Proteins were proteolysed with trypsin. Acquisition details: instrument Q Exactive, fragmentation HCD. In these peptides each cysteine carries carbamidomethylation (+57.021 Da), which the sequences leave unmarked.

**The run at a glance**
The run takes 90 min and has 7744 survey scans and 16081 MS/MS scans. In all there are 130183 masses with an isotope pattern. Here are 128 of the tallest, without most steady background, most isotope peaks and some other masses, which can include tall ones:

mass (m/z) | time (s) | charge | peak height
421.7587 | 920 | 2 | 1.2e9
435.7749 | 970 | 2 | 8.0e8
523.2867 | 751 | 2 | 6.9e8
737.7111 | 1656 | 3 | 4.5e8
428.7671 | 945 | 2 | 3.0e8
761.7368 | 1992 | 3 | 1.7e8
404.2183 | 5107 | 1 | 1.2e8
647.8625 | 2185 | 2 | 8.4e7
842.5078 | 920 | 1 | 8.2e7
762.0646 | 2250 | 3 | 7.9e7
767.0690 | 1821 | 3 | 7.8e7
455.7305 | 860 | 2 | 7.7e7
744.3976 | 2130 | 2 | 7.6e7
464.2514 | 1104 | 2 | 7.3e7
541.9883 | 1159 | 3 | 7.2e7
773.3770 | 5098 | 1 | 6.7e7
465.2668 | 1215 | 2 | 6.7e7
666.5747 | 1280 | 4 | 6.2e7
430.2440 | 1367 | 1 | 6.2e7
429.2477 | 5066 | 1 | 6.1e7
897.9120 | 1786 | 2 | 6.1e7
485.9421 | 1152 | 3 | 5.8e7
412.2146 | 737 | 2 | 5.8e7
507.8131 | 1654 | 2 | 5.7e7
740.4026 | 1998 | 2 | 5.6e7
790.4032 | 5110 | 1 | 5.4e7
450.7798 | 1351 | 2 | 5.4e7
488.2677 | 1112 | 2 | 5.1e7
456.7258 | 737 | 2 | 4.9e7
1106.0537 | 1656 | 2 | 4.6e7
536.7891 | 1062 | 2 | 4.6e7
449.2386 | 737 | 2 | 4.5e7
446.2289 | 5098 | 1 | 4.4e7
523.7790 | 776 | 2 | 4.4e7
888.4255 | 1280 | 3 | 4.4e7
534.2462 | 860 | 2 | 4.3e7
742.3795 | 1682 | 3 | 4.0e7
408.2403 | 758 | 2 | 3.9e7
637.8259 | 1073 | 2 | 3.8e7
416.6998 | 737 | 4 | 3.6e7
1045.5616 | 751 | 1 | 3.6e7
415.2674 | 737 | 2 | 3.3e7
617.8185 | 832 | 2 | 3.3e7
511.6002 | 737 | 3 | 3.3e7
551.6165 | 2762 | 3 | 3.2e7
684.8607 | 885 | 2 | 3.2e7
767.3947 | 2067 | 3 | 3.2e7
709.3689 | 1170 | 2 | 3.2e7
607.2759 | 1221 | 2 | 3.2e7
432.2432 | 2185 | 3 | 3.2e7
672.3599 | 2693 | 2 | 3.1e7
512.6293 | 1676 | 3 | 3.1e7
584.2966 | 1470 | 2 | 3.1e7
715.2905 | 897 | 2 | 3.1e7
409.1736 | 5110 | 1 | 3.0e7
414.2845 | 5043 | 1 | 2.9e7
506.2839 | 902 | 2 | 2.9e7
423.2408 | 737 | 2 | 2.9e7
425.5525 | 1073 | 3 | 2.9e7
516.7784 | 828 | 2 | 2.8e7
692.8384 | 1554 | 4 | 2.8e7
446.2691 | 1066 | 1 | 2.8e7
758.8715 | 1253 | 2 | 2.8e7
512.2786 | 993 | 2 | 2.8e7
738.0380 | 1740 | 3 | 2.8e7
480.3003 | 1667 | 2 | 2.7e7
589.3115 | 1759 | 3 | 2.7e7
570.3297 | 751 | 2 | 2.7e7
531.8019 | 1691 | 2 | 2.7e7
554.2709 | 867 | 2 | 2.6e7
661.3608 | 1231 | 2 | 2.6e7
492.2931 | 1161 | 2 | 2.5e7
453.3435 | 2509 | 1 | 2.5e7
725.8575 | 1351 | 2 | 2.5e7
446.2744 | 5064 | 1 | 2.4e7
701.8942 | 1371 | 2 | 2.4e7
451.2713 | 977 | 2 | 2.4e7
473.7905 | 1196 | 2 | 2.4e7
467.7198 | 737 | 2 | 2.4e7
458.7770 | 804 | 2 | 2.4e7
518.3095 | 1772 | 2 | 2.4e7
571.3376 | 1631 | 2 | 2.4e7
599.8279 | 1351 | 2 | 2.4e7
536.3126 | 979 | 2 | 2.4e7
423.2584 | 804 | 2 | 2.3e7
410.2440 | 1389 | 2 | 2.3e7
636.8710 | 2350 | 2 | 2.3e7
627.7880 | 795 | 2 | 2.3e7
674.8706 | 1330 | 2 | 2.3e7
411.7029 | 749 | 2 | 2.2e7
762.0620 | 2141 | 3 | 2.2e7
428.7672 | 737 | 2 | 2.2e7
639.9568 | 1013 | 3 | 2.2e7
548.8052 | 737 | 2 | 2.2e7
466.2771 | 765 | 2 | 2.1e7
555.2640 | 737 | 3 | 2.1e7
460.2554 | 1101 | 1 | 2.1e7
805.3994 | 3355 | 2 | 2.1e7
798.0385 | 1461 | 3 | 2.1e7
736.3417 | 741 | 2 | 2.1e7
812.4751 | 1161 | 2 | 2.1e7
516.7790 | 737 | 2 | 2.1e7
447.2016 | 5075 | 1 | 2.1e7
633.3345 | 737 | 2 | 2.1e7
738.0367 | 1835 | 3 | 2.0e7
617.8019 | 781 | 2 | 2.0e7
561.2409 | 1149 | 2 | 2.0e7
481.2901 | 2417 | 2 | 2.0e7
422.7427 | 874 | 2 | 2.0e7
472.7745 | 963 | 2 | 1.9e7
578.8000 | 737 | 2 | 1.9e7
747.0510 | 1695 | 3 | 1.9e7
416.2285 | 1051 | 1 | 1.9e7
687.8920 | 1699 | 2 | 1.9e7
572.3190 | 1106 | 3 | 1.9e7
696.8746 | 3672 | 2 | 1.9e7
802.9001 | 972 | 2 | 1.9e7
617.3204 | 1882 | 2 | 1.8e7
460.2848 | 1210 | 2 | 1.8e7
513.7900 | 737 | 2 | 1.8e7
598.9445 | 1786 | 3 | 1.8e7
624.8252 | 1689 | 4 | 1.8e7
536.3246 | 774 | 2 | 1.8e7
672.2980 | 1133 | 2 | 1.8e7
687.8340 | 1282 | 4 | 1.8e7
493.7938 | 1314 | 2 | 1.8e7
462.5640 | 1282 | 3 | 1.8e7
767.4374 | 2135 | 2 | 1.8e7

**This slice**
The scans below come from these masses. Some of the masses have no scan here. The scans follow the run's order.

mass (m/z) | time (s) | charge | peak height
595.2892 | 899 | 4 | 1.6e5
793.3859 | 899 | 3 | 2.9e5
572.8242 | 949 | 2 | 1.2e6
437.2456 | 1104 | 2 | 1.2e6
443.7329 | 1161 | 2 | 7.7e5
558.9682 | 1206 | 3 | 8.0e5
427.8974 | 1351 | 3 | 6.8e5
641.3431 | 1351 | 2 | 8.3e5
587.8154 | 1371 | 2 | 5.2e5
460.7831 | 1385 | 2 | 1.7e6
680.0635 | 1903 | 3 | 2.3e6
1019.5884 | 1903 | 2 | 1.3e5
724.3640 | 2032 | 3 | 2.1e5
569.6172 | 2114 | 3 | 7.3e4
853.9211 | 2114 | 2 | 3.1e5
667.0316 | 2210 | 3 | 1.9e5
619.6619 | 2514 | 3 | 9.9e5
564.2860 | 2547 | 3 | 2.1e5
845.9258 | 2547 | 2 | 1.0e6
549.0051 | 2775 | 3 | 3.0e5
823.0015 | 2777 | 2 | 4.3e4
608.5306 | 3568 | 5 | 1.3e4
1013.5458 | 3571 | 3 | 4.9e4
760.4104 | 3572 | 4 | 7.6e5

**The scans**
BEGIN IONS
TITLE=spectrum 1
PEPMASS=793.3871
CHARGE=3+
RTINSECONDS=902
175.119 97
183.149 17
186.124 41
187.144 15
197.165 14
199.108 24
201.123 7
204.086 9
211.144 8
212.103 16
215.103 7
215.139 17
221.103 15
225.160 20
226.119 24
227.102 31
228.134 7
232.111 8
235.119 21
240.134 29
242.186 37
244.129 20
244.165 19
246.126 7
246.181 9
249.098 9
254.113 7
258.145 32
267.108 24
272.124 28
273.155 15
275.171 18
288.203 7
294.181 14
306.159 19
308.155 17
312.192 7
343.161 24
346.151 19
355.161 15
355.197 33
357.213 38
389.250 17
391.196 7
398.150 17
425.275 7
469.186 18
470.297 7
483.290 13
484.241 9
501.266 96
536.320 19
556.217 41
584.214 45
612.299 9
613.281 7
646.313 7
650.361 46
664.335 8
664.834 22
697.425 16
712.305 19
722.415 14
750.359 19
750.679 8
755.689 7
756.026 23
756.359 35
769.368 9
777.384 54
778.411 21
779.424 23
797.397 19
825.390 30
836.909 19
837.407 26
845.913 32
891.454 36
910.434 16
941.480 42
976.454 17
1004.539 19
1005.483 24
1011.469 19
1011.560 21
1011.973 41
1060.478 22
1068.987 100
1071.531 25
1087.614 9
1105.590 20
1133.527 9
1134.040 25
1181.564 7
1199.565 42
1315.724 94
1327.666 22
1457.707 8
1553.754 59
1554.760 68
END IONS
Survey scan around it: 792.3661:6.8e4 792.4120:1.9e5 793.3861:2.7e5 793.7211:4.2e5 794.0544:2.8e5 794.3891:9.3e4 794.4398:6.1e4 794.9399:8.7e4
Ranked matches:
#1 LKDAMEHPEKEEYQNFTIR (0.99)
Ions assigned: 1068.99 = y17^2+, 175.12 = y1, 1554.76 = y12 isotope, 1553.75 = y12, 777.38 = y12^2+, 650.36 = y5, 1199.57 = y9, 941.48 = y7, 186.12 = y3-H2O^2+, 1011.97 = y16^2+ isotope, 357.21 = b3, 242.19 = b2, 355.20 = internal-PEK, 845.91 = y13^2+, 825.39 = b7, 837.41 = y13-NH3^2+, 1060.48 = y17-NH3^2+, 1327.67 = y10, 778.41 = y6, 225.16 = b2-NH3, 536.32 = y4, 836.91 = y13-H2O^2+, 1011.47 = y16^2+, 797.40 = a7, 469.19 = internal-AMEH, 389.25 = y3, 398.15 = internal-MEH, 910.43 = y14^2+, 484.24 = internal-PEKE, 664.34 = y10^2+, 613.28 = internal-PEKEE, 755.69 = y18^3+, 1181.56 = y9-H2O, 288.20 = y2

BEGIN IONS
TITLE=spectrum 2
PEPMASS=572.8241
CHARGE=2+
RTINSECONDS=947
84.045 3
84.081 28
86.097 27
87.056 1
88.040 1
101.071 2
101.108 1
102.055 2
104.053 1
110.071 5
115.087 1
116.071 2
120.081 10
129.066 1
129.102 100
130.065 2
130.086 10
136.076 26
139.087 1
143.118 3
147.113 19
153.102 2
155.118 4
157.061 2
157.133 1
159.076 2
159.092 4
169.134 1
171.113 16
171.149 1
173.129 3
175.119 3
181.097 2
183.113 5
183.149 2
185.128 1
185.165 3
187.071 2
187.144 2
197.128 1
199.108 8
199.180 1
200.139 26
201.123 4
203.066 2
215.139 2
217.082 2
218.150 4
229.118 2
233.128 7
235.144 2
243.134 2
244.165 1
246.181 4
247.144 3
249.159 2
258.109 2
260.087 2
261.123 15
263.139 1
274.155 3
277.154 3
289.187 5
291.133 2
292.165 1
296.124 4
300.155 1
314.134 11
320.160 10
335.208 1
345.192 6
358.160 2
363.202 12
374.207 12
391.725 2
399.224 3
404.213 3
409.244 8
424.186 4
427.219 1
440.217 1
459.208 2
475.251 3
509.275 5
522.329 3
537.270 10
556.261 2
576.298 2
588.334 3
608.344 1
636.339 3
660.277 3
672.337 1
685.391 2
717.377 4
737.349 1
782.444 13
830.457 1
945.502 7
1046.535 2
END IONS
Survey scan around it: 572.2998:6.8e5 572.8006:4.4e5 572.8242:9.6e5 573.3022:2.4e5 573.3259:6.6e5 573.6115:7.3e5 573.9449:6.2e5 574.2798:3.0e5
Ranked matches:
#1 AKYPYIYVK (0.99)
Ions assigned: 129.10 = y1-H2O, 84.08 = Imm-K-NH3, 86.10 = Imm-L/I, 200.14 = b2, 136.08 = Imm-Y, 147.11 = y1, 782.44 = y6, 363.20 = b3, 374.21 = internal-PYI, 130.09 = y1-NH3, 537.27 = internal-YPYI, 409.24 = y3, 945.50 = y7, 345.19 = b3-H2O, 183.11 = b2-NH3, 424.19 = internal-YPY, 246.18 = y2, 522.33 = y4, 636.34 = internal-PYIYV, 685.39 = y5, 391.73 = y6^2+, 440.22 = internal-YIY, 101.11 = Imm-K, 335.21 = a3
Further peaks fit a co-eluting peptide: PTDIEIADAAK [z=2] - 199.11 = b2, 218.15 = y2, 289.19 = y3, 314.13 = b3, 404.21 = y4, 427.22 = b4, 475.25 = y5, 556.26 = b5, 588.33 = y6, 717.38 = y7, 830.46 = y8, 1046.54 = y10

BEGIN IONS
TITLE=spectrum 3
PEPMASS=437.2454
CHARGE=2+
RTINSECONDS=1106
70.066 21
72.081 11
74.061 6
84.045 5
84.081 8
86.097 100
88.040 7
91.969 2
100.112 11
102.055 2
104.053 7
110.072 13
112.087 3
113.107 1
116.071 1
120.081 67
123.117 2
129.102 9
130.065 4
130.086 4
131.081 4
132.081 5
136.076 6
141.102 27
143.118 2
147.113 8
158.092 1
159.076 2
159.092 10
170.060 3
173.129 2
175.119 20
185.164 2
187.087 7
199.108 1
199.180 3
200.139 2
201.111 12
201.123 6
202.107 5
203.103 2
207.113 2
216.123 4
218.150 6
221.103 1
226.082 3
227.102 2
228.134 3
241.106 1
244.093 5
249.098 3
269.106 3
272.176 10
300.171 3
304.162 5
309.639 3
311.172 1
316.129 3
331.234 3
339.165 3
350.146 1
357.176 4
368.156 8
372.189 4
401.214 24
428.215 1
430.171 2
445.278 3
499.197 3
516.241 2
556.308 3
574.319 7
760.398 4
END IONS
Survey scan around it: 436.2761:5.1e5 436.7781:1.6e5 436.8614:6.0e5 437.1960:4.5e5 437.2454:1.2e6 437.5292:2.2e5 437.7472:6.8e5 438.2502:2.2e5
Ranked matches:
#1 LWENLAK (0.99)
Ions assigned: 86.10 = Imm-L/I, 401.21 = a3, 272.18 = a2, 159.09 = Imm-W, 129.10 = y1-H2O, 147.11 = y1, 84.08 = Imm-K-NH3, 574.32 = y5, 201.12 = y2-NH3, 218.15 = y2, 84.05 = Imm-E-H2O, 130.09 = y1-NH3, 372.19 = y6-NH3^2+, 357.18 = internal-ENL, 760.40 = y6, 445.28 = y4, 300.17 = b2, 339.17 = internal-ENL-H2O, 556.31 = y5-H2O, 331.23 = y3, 102.06 = Imm-E, 200.14 = y2-H2O, 430.17 = internal-WEN, 428.22 = internal-ENLA

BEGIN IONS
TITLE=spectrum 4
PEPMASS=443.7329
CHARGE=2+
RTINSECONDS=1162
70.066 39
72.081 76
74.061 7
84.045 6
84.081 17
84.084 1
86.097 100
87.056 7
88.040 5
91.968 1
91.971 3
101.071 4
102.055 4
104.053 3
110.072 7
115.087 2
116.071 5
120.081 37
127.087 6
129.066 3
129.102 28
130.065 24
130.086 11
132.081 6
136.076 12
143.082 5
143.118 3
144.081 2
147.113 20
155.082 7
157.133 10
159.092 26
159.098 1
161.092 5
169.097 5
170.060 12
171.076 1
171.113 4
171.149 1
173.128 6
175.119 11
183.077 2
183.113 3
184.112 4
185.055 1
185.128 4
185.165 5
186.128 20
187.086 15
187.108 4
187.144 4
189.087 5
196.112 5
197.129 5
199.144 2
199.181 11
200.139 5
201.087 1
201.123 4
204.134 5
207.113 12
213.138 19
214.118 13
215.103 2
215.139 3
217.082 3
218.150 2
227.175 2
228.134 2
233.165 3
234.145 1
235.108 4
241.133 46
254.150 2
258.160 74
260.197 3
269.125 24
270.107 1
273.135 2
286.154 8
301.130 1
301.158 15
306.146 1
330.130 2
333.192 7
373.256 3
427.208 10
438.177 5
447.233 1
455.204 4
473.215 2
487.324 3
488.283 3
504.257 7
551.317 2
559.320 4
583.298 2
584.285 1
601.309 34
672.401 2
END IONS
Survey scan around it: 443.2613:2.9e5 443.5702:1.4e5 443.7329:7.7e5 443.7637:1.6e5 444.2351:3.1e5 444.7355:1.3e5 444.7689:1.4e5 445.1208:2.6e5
Ranked matches:
#1 WVPGNWK (0.80)
Ions assigned: 72.08 = Imm-V, 258.16 = a2, 70.07 = Imm-P, 601.31 = y5, 129.10 = y1-H2O, 159.09 = Imm-W, 269.13 = internal-PGN, 147.11 = y1, 84.08 = Imm-K-NH3, 301.16 = y5^2+, 130.09 = y1-NH3, 286.15 = b2, 87.06 = Imm-N, 504.26 = y4, 333.19 = y2, 455.20 = internal-PGNW, 254.15 = internal-VPG, 584.29 = y5-NH3, 447.23 = y3

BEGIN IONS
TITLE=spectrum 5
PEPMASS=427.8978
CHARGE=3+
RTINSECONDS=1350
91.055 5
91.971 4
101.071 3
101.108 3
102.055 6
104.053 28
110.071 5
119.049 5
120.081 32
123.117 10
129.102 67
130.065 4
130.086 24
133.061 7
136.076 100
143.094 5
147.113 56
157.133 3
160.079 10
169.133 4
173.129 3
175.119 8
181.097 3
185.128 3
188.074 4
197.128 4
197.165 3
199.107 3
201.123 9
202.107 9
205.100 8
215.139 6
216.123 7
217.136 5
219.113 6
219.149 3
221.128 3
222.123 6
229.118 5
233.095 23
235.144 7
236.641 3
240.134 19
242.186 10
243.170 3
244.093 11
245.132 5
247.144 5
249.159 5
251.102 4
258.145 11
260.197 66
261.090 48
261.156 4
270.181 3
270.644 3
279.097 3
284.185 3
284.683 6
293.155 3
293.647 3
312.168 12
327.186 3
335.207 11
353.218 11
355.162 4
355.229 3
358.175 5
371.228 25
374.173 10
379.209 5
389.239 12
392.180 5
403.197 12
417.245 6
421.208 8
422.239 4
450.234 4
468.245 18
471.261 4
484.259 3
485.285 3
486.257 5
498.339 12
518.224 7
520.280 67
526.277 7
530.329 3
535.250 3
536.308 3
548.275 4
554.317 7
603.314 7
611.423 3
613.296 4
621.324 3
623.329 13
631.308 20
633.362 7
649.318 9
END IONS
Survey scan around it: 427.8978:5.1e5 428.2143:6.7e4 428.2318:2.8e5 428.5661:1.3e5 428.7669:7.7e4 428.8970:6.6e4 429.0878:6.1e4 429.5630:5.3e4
Ranked matches:
#1 EKLDYIMELK (0.99)
Ions assigned: 136.08 = Imm-Y, 129.10 = y1-H2O, 520.28 = y4, 260.20 = y2, 147.11 = y1, 261.09 = internal-ME, 104.05 = Imm-M, 371.23 = b3, 130.09 = y1-NH3, 233.10 = internal-ME-CO, 631.31 = b5-H2O, 240.13 = b2-H2O, 468.25 = b4-H2O, 389.24 = y3, 353.22 = b3-H2O, 258.15 = b2, 242.19 = y2-H2O, 374.17 = internal-IME, 201.12 = internal-LD-CO, 649.32 = b5, 633.36 = y5, 102.06 = a1, 392.18 = internal-LDY, 486.26 = b4, 229.12 = internal-LD, 217.14 = internal-IM-CO, 245.13 = internal-IM, 251.10 = internal-DY-CO, 101.11 = Imm-K, 621.32 = a5, 279.10 = internal-DY, 243.17 = y2-NH3

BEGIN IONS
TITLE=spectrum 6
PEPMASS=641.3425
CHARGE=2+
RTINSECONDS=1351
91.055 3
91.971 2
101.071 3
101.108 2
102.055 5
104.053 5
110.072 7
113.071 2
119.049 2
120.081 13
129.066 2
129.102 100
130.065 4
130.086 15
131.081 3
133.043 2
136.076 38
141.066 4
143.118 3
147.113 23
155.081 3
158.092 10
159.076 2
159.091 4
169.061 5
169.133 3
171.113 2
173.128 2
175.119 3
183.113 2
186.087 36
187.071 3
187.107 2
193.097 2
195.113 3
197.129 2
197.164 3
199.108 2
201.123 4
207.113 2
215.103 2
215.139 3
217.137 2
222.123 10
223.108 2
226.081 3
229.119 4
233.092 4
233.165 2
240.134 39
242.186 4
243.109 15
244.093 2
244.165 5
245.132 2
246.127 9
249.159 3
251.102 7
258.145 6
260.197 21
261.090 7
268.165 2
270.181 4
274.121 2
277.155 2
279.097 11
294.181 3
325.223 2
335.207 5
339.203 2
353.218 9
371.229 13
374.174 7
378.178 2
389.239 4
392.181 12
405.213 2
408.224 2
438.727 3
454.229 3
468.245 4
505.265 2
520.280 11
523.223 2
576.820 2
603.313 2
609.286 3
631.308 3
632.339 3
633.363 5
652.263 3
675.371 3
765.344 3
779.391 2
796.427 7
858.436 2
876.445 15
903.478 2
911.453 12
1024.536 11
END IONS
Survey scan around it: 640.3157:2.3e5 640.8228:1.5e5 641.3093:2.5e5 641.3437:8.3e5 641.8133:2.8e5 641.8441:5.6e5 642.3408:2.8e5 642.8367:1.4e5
The same neutral mass as scan 5, at another charge and at about the same time. Shared peaks include scan 5's b2, b3, y1, y2, y3, y4 and y5.
Ranked matches:
#1 EKLDYIMELK (0.99)
Ions assigned: 129.10 = y1-H2O, 240.13 = b2-H2O, 136.08 = Imm-Y, 147.11 = y1, 260.20 = y2, 130.09 = y1-NH3, 371.23 = b3, 911.45 = y7, 392.18 = internal-LDY, 520.28 = y4, 1024.54 = y8, 353.22 = b3-H2O, 796.43 = y6, 374.17 = internal-IME, 258.15 = b2, 633.36 = y5, 102.06 = a1, 104.05 = Imm-M, 389.24 = y3, 242.19 = y2-H2O, 468.25 = b4-H2O, 632.34 = precursor-H2O^2+, 631.31 = b5-H2O, 523.22 = internal-DYIM, 576.82 = y9^2+, 101.11 = Imm-K, 505.27 = internal-LDYI

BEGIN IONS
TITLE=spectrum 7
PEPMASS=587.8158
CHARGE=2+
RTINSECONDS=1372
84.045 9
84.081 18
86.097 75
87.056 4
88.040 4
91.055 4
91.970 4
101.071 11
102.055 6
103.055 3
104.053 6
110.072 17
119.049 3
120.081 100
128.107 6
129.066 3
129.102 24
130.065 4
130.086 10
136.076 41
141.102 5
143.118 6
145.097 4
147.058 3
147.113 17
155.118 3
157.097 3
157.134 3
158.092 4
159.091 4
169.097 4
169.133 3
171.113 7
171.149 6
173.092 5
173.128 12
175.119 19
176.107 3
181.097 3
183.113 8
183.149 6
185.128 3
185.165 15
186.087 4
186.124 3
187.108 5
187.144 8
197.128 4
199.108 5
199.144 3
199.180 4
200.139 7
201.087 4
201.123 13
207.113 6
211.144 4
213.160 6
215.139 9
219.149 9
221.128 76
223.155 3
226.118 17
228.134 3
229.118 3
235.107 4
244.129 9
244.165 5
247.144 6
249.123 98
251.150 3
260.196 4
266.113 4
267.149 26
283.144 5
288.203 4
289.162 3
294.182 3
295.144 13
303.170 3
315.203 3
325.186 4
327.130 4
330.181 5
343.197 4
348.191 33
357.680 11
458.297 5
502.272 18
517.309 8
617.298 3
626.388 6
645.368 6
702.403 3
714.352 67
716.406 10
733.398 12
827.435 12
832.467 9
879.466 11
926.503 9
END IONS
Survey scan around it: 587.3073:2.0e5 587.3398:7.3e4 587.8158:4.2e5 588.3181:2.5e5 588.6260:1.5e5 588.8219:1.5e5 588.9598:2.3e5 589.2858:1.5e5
Ranked matches:
#1 SFIIPDNVGGR (0.90)
Ions assigned: 120.08 = Imm-F, 86.10 = Imm-L/I, 714.35 = y7, 348.19 = b3, 175.12 = y1, 502.27 = y5, 827.44 = y8, 357.68 = y7^2+, 207.11 = a2, 330.18 = b3-H2O, 235.11 = b2, 327.13 = internal-PDN, 87.06 = Imm-N, 158.09 = y1-NH3, 88.04 = Imm-D, 617.30 = y6, 289.16 = y3

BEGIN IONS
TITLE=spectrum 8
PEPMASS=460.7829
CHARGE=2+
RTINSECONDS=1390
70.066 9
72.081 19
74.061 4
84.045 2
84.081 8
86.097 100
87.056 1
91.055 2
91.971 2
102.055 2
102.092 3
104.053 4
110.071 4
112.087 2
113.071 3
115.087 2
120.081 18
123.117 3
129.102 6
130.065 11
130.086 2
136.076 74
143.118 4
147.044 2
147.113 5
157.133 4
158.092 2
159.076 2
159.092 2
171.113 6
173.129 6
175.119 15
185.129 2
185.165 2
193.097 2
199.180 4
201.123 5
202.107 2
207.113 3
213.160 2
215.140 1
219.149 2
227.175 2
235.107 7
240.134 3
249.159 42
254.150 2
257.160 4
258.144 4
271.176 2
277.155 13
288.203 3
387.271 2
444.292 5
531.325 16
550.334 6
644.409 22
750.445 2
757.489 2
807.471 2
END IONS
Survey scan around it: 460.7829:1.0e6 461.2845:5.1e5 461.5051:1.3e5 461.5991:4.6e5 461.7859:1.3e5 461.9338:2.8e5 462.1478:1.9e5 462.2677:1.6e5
Ranked matches:
#1 YLLSAVVR (0.50)
#2 YLISAVVR (0.50)
The sequence fits with Ile and with Leu.
Ions assigned for the first candidate: 86.10 = Imm-L/I, 136.08 = Imm-Y, 249.16 = a2, 644.41 = y6, 72.08 = Imm-V, 531.33 = y5, 175.12 = y1, 277.16 = b2, 171.11 = internal-AV, 173.13 = internal-LS-CO, 201.12 = internal-LS, 444.29 = y4, 143.12 = internal-AV-CO, 257.16 = y2-NH3, 199.18 = internal-LL-CO, 258.14 = internal-SAV, 240.13 = internal-SAV-H2O, 158.09 = y1-NH3, 112.09 = Imm-R-NH3, 159.08 = internal-SA, 757.49 = y7, 227.18 = internal-LL

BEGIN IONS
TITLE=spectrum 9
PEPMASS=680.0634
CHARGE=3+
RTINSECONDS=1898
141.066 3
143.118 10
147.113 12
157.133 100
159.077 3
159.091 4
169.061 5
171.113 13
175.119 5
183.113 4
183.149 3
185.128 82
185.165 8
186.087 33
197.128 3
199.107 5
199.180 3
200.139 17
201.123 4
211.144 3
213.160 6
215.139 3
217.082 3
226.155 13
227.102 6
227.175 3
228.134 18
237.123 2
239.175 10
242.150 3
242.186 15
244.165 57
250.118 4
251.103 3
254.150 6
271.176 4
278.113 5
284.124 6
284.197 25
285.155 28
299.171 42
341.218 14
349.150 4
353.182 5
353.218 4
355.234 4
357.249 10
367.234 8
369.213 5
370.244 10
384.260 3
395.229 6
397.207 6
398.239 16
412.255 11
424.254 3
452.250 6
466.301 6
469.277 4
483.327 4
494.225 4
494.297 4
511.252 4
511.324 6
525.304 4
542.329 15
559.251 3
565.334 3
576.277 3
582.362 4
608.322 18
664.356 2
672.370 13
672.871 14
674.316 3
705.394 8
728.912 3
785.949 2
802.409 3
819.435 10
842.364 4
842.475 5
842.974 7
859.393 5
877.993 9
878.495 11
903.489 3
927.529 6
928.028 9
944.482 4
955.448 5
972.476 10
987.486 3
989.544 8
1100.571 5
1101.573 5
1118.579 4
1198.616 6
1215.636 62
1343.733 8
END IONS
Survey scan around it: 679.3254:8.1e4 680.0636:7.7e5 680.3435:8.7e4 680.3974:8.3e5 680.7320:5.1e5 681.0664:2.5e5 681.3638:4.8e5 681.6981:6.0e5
Ranked matches:
#1 AIVANLLKPEGLNYGQLPK (0.99)
Ions assigned: 157.13 = a2, 185.13 = b2, 1215.64 = y11, 244.17 = y2, 299.17 = internal-ANL, 186.09 = internal-AN, 285.16 = internal-VAN, 284.20 = b3, 228.13 = internal-NL, 608.32 = y11^2+, 200.14 = internal-NL-CO, 398.24 = internal-IVAN, 542.33 = y5, 242.19 = internal-LK, 672.87 = y12^2+ isotope, 341.22 = internal-NLL, 226.16 = y2-H2O, 171.11 = internal-VA, 672.37 = y12^2+, 147.11 = y1, 878.50 = y16^2+ isotope, 412.26 = internal-ANLL, 819.44 = y7, 143.12 = internal-VA-CO, 357.25 = y3, 928.03 = y17^2+ isotope, 877.99 = y16^2+, 185.17 = internal-IV-CO, 705.39 = y6, 989.54 = y9, 1343.73 = y12, 842.97 = y15^2+ isotope, 284.12 = internal-PEG, 227.10 = internal-PE, 1198.62 = y11-NH3, 927.53 = y17^2+, 213.16 = internal-IV, 397.21 = internal-PEGL, 452.25 = b5-NH3, 1101.57 = y10-H2O isotope, 1100.57 = y10-H2O, 199.11 = internal-PE-CO, 278.11 = internal-NY, 842.48 = y15^2+, 1118.58 = y10, 511.25 = internal-PEGLN, 582.36 = b6, 250.12 = internal-NY-CO, 525.30 = y5-NH3, 349.15 = internal-YGQ, 355.23 = b4, 469.28 = b5, 565.33 = b6-NH3, 242.15 = internal-QL, 802.41 = y7-NH3, 211.14 = internal-LP, 199.18 = internal-LL-CO, 674.32 = internal-PEGLNY, 227.18 = internal-LL, 183.15 = internal-LP-CO, 728.91 = y13^2+

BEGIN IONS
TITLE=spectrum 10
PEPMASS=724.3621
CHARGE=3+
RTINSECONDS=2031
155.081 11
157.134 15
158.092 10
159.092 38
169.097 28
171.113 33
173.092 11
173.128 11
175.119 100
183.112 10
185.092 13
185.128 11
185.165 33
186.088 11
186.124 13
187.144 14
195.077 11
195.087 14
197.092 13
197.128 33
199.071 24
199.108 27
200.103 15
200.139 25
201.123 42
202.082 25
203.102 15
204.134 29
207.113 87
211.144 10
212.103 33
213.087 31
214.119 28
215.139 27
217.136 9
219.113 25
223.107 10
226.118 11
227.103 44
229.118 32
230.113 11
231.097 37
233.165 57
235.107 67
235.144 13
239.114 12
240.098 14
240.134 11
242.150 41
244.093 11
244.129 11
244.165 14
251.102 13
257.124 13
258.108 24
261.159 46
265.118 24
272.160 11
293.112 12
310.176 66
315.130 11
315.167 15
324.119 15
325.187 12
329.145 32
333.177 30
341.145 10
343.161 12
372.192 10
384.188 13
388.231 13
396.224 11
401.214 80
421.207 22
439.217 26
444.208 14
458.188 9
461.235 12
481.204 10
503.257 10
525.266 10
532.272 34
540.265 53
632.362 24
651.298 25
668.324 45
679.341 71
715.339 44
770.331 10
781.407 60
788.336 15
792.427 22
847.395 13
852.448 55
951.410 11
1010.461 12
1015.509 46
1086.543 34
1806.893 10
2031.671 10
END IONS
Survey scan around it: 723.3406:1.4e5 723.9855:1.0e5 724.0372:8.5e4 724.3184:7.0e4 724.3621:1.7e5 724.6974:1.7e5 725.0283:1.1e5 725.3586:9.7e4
Ranked matches:
#1 VNDFKQDYLQQIFAQEGK (0.99)
Ions assigned: 679.34 = y6, 715.34 = b6-NH3, 532.27 = y5, 329.15 = b3, 333.18 = y3, 204.13 = y2, 214.12 = b2, 792.43 = y7, 315.17 = y3-H2O, 444.21 = y4-NH3, 186.12 = a2, 197.09 = b2-NH3, 847.40 = b7, 461.24 = y4, 1010.46 = b8

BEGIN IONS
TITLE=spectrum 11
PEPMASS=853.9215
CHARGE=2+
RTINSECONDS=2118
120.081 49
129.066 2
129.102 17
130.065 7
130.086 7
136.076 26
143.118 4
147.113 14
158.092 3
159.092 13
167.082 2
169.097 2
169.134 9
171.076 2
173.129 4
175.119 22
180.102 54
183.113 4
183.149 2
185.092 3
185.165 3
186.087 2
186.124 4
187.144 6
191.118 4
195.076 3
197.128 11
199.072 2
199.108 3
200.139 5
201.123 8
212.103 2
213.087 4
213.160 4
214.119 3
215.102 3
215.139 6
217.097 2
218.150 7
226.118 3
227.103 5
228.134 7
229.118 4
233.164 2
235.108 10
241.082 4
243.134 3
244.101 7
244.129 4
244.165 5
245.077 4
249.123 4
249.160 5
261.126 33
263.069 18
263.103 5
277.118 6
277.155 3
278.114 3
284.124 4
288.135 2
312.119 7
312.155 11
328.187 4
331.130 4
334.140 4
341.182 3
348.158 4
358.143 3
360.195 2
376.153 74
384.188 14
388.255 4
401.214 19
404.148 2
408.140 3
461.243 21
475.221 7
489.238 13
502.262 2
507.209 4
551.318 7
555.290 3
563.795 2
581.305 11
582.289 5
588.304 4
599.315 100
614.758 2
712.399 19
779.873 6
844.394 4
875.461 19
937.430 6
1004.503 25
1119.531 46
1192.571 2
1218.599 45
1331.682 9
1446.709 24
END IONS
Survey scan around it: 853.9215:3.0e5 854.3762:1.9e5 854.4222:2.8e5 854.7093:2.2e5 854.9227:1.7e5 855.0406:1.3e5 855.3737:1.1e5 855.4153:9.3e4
Ranked matches:
#1 LM(+15.99)DIVDEYIPTPER (0.99)
Ions assigned: 599.32 = y5, 376.15 = b3, 1119.53 = y9, 1218.60 = y10, 261.13 = b2, 136.08 = Imm-Y, 1004.50 = y8, 1446.71 = y12, 175.12 = y1, 461.24 = a4, 875.46 = y7, 401.21 = y3, 712.40 = y6, 263.07 = internal-M(+15.99)D, 384.19 = y3-NH3, 489.24 = b4, 312.16 = b3-CH4SO, 197.13 = b2-CH4SO, 581.31 = y5-H2O, 1331.68 = y11, 201.12 = internal-DI-CO, 475.22 = internal-M(+15.99)DIV, 582.29 = y5-NH3, 227.10 = internal-PE, 249.16 = internal-YI-CO, 229.12 = internal-DI, 213.16 = internal-IV, 328.19 = internal-DIV, 348.16 = a3, 507.21 = internal-VDEY, 588.30 = b5, 245.08 = internal-DE, 185.17 = internal-IV-CO, 277.16 = internal-YI, 199.11 = internal-PT, 408.14 = internal-DEY, 358.14 = b3-H2O, 158.09 = y1-NH3, 215.10 = internal-VD, 502.26 = y4

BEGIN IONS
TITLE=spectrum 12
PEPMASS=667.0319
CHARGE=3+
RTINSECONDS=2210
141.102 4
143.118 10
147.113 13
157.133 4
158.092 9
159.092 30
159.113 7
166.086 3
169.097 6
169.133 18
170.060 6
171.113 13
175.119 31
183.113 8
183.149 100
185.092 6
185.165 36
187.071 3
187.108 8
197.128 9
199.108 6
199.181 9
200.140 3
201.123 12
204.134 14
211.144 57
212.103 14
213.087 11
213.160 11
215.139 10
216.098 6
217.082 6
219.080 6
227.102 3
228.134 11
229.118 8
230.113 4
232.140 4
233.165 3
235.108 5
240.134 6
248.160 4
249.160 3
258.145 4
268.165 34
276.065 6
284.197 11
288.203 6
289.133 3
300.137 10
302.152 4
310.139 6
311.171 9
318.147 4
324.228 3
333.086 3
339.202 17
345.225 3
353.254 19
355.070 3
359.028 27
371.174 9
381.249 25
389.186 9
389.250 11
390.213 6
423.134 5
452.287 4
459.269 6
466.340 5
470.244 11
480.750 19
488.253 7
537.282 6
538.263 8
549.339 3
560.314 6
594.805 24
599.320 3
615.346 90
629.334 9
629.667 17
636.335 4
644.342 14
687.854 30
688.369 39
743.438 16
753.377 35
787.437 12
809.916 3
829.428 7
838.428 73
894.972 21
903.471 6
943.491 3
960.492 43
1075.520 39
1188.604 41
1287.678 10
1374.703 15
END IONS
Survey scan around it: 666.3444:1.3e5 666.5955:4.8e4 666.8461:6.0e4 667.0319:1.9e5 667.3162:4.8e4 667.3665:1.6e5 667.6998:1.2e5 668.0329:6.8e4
Ranked matches:
#1 LPIGLMSVIDGCKPETLR (0.99)
Ions assigned: 183.15 = a2, 615.35 = y5, 838.43 = y15^2+, 211.14 = b2, 960.49 = y8, 1188.60 = y10, 1075.52 = y9, 185.17 = internal-VI-CO, 753.38 = y13^2+, 268.17 = internal-PIG, 175.12 = y1, 687.85 = y12^2+, 381.25 = b4, 594.81 = y10^2+, 894.97 = y16^2+, 353.25 = a4, 480.75 = y8^2+, 629.67 = y17^3+ isotope, 743.44 = y6, 1374.70 = y12, 644.34 = y11^2+, 171.11 = internal-IG, 201.12 = internal-ID-CO, 213.16 = internal-VI, 284.20 = internal-IGL, 389.25 = y3, 215.14 = internal-TL, 300.14 = internal-MSV-H2O, 143.12 = internal-IG-CO, 1287.68 = y11, 197.13 = internal-TL-H2O, 389.19 = internal-GLMS, 158.09 = y1-NH3, 629.33 = y17^3+, 538.26 = y9^2+, 187.11 = internal-SV, 229.12 = internal-ID, 829.43 = y15-H2O^2+, 159.11 = internal-SV-CO, 903.47 = y7, 288.20 = y2, 219.08 = internal-MS, 199.11 = internal-PE-CO, 169.10 = internal-SV-H2O, 318.15 = internal-MSV, 302.15 = internal-GLM, 333.09 = internal-DGC, 809.92 = y14^2+, 227.10 = internal-PE, 324.23 = b3, 289.13 = internal-CK, 599.32 = internal-PIGLMS, 943.49 = y17^2+

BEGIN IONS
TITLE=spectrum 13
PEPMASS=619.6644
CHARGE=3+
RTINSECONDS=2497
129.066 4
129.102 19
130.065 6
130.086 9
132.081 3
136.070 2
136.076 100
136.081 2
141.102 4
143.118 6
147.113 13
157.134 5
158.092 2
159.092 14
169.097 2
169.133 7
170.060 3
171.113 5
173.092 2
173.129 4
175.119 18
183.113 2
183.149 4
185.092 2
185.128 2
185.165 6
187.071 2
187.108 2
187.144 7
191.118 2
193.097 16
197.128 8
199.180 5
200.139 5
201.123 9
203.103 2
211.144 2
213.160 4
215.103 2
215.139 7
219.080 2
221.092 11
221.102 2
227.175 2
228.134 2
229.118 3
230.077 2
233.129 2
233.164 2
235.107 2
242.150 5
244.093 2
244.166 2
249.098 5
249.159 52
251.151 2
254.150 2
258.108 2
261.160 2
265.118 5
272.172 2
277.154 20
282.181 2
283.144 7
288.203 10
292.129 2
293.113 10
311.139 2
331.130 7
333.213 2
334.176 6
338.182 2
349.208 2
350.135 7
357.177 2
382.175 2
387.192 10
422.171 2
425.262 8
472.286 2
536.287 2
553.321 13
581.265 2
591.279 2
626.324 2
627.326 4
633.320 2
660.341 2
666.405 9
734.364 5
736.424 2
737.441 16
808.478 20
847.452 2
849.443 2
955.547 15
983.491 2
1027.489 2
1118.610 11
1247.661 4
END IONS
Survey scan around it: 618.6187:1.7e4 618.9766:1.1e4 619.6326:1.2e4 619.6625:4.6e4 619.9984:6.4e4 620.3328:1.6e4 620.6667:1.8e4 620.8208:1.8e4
Ranked matches:
#1 LYLGYEYFAAIQHLR (0.99)
Ions assigned: 136.08 = Imm-Y, 249.16 = a2, 808.48 = y7, 277.15 = b2, 175.12 = y1, 737.44 = y6, 193.10 = internal-GY-CO, 955.55 = y8, 553.32 = y4, 1118.61 = y9, 221.09 = internal-GY, 288.20 = y2, 293.11 = internal-YE, 666.41 = y5, 425.26 = y3, 350.14 = internal-GYE, 283.14 = internal-YF-CO, 143.12 = internal-LG-CO, 334.18 = internal-YLG, 157.13 = internal-AI-CO, 265.12 = internal-YE-CO, 171.11 = internal-LG, 242.15 = internal-IQ, 1247.66 = y10, 382.18 = internal-YFA, 185.13 = internal-AI, 311.14 = internal-YF, 251.15 = internal-HL, 158.09 = y1-NH3

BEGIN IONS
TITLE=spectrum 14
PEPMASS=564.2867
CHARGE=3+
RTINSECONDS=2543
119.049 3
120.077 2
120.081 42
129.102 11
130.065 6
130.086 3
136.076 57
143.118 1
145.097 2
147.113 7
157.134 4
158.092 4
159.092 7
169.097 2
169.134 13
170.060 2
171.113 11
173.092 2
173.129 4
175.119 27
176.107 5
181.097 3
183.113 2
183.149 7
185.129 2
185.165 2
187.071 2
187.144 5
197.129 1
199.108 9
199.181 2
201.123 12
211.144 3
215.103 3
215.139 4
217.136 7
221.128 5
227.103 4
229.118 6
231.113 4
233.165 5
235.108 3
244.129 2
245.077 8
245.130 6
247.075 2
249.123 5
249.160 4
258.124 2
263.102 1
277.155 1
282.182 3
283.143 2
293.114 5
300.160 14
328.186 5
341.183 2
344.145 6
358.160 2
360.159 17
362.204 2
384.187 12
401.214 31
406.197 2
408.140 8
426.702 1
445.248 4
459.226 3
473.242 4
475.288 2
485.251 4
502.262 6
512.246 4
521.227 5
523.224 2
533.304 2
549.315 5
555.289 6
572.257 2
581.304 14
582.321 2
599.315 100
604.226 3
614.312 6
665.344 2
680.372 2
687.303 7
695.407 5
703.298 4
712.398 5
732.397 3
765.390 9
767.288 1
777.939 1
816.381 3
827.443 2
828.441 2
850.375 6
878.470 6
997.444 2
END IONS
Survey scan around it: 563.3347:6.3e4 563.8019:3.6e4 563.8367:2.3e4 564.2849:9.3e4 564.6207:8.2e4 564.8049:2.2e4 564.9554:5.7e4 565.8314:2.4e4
Relative to scan 11, this peptide measures about 15.99 Da lighter. The peaks in common include that scan's y1, y3, y4, y5 and y6. Shifted by that mass: scan 11's b2 to 245.13, b3 to 360.16, b4 to 473.24.
Ranked matches:
#1 LMDIVDEYIPTPER (0.99)
Ions assigned: 599.32 = y5, 136.08 = Imm-Y, 401.21 = y3, 175.12 = y1, 360.16 = b3, 581.30 = y5-H2O, 300.16 = y5^2+, 384.19 = y3-NH3, 201.12 = internal-DI-CO, 171.11 = internal-PT-CO, 199.11 = internal-PT, 408.14 = internal-DEY, 245.08 = internal-DE, 217.14 = a2, 183.15 = internal-IP-CO, 502.26 = y4, 229.12 = internal-DI, 344.15 = internal-VDE, 245.13 = b2, 328.19 = internal-DIV, 521.23 = internal-DEYI, 712.40 = y6, 293.11 = internal-EY, 445.25 = a4, 227.10 = internal-PE, 473.24 = b4, 249.16 = internal-YI-CO, 158.09 = y1-NH3, 181.10 = internal-PT-H2O, 215.10 = internal-VD, 211.14 = internal-IP, 459.23 = internal-MDIV, 816.38 = b7, 247.08 = internal-MD, 406.20 = internal-EYI, 277.16 = internal-YI

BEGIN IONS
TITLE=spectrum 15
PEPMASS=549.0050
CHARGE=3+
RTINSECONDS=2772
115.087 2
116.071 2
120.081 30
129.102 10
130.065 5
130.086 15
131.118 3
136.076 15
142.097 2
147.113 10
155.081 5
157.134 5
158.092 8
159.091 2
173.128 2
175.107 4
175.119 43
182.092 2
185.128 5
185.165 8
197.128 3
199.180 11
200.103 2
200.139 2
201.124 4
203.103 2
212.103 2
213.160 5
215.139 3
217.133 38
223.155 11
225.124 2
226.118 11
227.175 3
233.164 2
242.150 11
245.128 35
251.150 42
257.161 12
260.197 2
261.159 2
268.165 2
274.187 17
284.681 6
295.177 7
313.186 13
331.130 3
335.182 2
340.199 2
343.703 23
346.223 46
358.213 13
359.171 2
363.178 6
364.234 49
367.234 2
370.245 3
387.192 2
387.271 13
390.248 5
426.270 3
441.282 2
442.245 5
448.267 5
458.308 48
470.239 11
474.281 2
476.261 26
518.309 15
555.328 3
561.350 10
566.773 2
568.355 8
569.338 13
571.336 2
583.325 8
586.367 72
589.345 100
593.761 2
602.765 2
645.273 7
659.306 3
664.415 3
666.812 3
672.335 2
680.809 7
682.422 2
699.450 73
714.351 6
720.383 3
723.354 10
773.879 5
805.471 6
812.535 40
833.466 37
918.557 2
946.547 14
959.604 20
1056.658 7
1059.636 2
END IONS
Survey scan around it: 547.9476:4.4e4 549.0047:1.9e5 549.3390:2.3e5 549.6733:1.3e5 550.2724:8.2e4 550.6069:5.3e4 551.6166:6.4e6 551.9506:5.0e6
Ranked matches:
#1 HLIPGAPFLLQALVR (0.99)
Ions assigned: 589.35 = b6, 699.45 = y6, 586.37 = y5, 364.23 = b3, 458.31 = y4, 346.22 = b3-H2O, 175.12 = y1, 251.15 = b2, 812.54 = y7, 217.13 = internal-PF-CO, 833.47 = b8, 245.13 = internal-PF, 120.08 = Imm-F, 343.70 = b7^2+, 959.60 = y8, 274.19 = y2, 518.31 = b5, 946.55 = b9, 313.19 = internal-LQA, 387.27 = y3, 569.34 = y5-NH3, 358.21 = internal-PFL, 257.16 = y2-NH3, 199.18 = internal-LI-CO, 470.24 = internal-PGAPF, 242.15 = internal-LQ, 226.12 = internal-PGA, 223.16 = a2, 561.35 = a6, 158.09 = y1-NH3, 583.33 = internal-PGAPFL, 185.17 = internal-LV-CO, 295.18 = b6^2+, 1056.66 = y9, 805.47 = a8, 185.13 = internal-AL, 155.08 = internal-PG, 213.16 = internal-LV, 157.13 = internal-AL-CO, 227.18 = internal-LI, 426.27 = internal-LLQA, 370.25 = y3-NH3, 682.42 = y6-NH3, 233.16 = internal-FL-CO, 918.56 = a9, 200.10 = internal-QA, 268.17 = internal-IPG, 571.34 = b6-H2O, 1059.64 = b10, 261.16 = internal-FL, 441.28 = y4-NH3

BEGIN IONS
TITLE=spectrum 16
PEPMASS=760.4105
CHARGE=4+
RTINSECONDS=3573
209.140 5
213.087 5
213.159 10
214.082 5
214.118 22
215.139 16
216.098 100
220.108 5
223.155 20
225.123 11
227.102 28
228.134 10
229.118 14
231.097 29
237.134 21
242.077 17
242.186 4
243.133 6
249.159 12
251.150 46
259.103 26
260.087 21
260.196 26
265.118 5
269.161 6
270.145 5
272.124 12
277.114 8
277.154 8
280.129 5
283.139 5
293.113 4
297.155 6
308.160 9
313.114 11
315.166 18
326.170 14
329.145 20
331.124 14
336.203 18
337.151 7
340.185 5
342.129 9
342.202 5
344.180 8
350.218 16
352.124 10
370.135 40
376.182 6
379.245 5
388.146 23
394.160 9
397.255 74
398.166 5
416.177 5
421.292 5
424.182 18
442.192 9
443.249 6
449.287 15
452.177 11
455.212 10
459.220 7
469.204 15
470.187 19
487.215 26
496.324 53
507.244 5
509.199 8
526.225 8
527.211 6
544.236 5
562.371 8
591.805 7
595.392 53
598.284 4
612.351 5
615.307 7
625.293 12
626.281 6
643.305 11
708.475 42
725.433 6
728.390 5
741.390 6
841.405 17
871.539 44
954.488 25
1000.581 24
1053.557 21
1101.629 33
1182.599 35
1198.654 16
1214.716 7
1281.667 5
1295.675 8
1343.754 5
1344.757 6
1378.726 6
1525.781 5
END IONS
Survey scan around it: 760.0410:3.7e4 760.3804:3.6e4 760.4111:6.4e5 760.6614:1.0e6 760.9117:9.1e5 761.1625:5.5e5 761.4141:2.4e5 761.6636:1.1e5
Ranked matches:
#1 GVGDSQVPEIDRTELVELTEYLVVHLK (0.99)
Ions assigned: 397.26 = y3, 595.39 = y5, 496.32 = y4, 871.54 = y7, 708.48 = y6, 1101.63 = y9, 260.20 = y2, 1000.58 = y8, 388.15 = internal-GDSQ, 214.12 = b3, 260.09 = internal-GDS, 329.15 = b4, 336.20 = internal-VVH, 315.17 = internal-SQV, 242.08 = internal-GDS-H2O, 350.22 = internal-VHL, 1198.65 = y20^2+, 449.29 = internal-LVVH, 326.17 = internal-VPE, 331.12 = internal-DSQ, 625.29 = b7-H2O, 272.12 = internal-VGD, 643.31 = b7, 313.11 = internal-DSQ-H2O, 455.21 = internal-PEID, 394.16 = internal-TEY, 308.16 = internal-VPE-H2O, 344.18 = internal-TEL, 526.23 = b6-H2O, 1214.72 = y10, 615.31 = a7, 626.28 = b7-NH3, 527.21 = b6-NH3, 297.16 = internal-SQV-H2O, 1344.76 = y11 isotope, 443.25 = internal-TELV, 379.25 = y3-H2O, 342.20 = internal-ELV, 416.18 = b5, 340.19 = internal-PEI, 544.24 = b6, 1343.75 = y11, 398.17 = b5-H2O, 507.24 = internal-LTEY, 242.19 = y2-H2O

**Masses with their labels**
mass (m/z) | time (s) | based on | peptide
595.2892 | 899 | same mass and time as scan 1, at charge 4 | LKDAMEHPEKEEYQNFTIR
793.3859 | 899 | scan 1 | LKDAMEHPEKEEYQNFTIR
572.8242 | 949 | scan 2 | AKYPYIYVK
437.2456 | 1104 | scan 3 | LWENLAK
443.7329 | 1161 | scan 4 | WVPGNWK (uncertain)
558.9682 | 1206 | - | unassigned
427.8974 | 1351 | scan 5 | EKLDYIMELK
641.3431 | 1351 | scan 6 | EKLDYIMELK
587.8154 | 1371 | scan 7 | SFIIPDNVGGR
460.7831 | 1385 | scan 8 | YLLSAVVR (I or L uncertain)
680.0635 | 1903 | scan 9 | AIVANLLKPEGLNYGQLPK
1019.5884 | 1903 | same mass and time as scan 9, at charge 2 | AIVANLLKPEGLNYGQLPK
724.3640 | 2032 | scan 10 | VNDFKQDYLQQIFAQEGK
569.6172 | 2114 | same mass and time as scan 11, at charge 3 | LM(+15.99)DIVDEYIPTPER
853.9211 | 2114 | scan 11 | LM(+15.99)DIVDEYIPTPER
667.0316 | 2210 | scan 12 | LPIGLMSVIDGCKPETLR
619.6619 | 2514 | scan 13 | LYLGYEYFAAIQHLR
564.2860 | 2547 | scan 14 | LMDIVDEYIPTPER
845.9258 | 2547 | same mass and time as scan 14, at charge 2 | LMDIVDEYIPTPER
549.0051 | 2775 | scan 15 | HLIPGAPFLLQALVR
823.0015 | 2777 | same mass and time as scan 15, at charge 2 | HLIPGAPFLLQALVR
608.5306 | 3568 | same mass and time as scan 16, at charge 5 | GVGDSQVPEIDRTELVELTEYLVVHLK
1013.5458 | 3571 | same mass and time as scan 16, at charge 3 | GVGDSQVPEIDRTELVELTEYLVVHLK
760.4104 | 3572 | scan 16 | GVGDSQVPEIDRTELVELTEYLVVHLK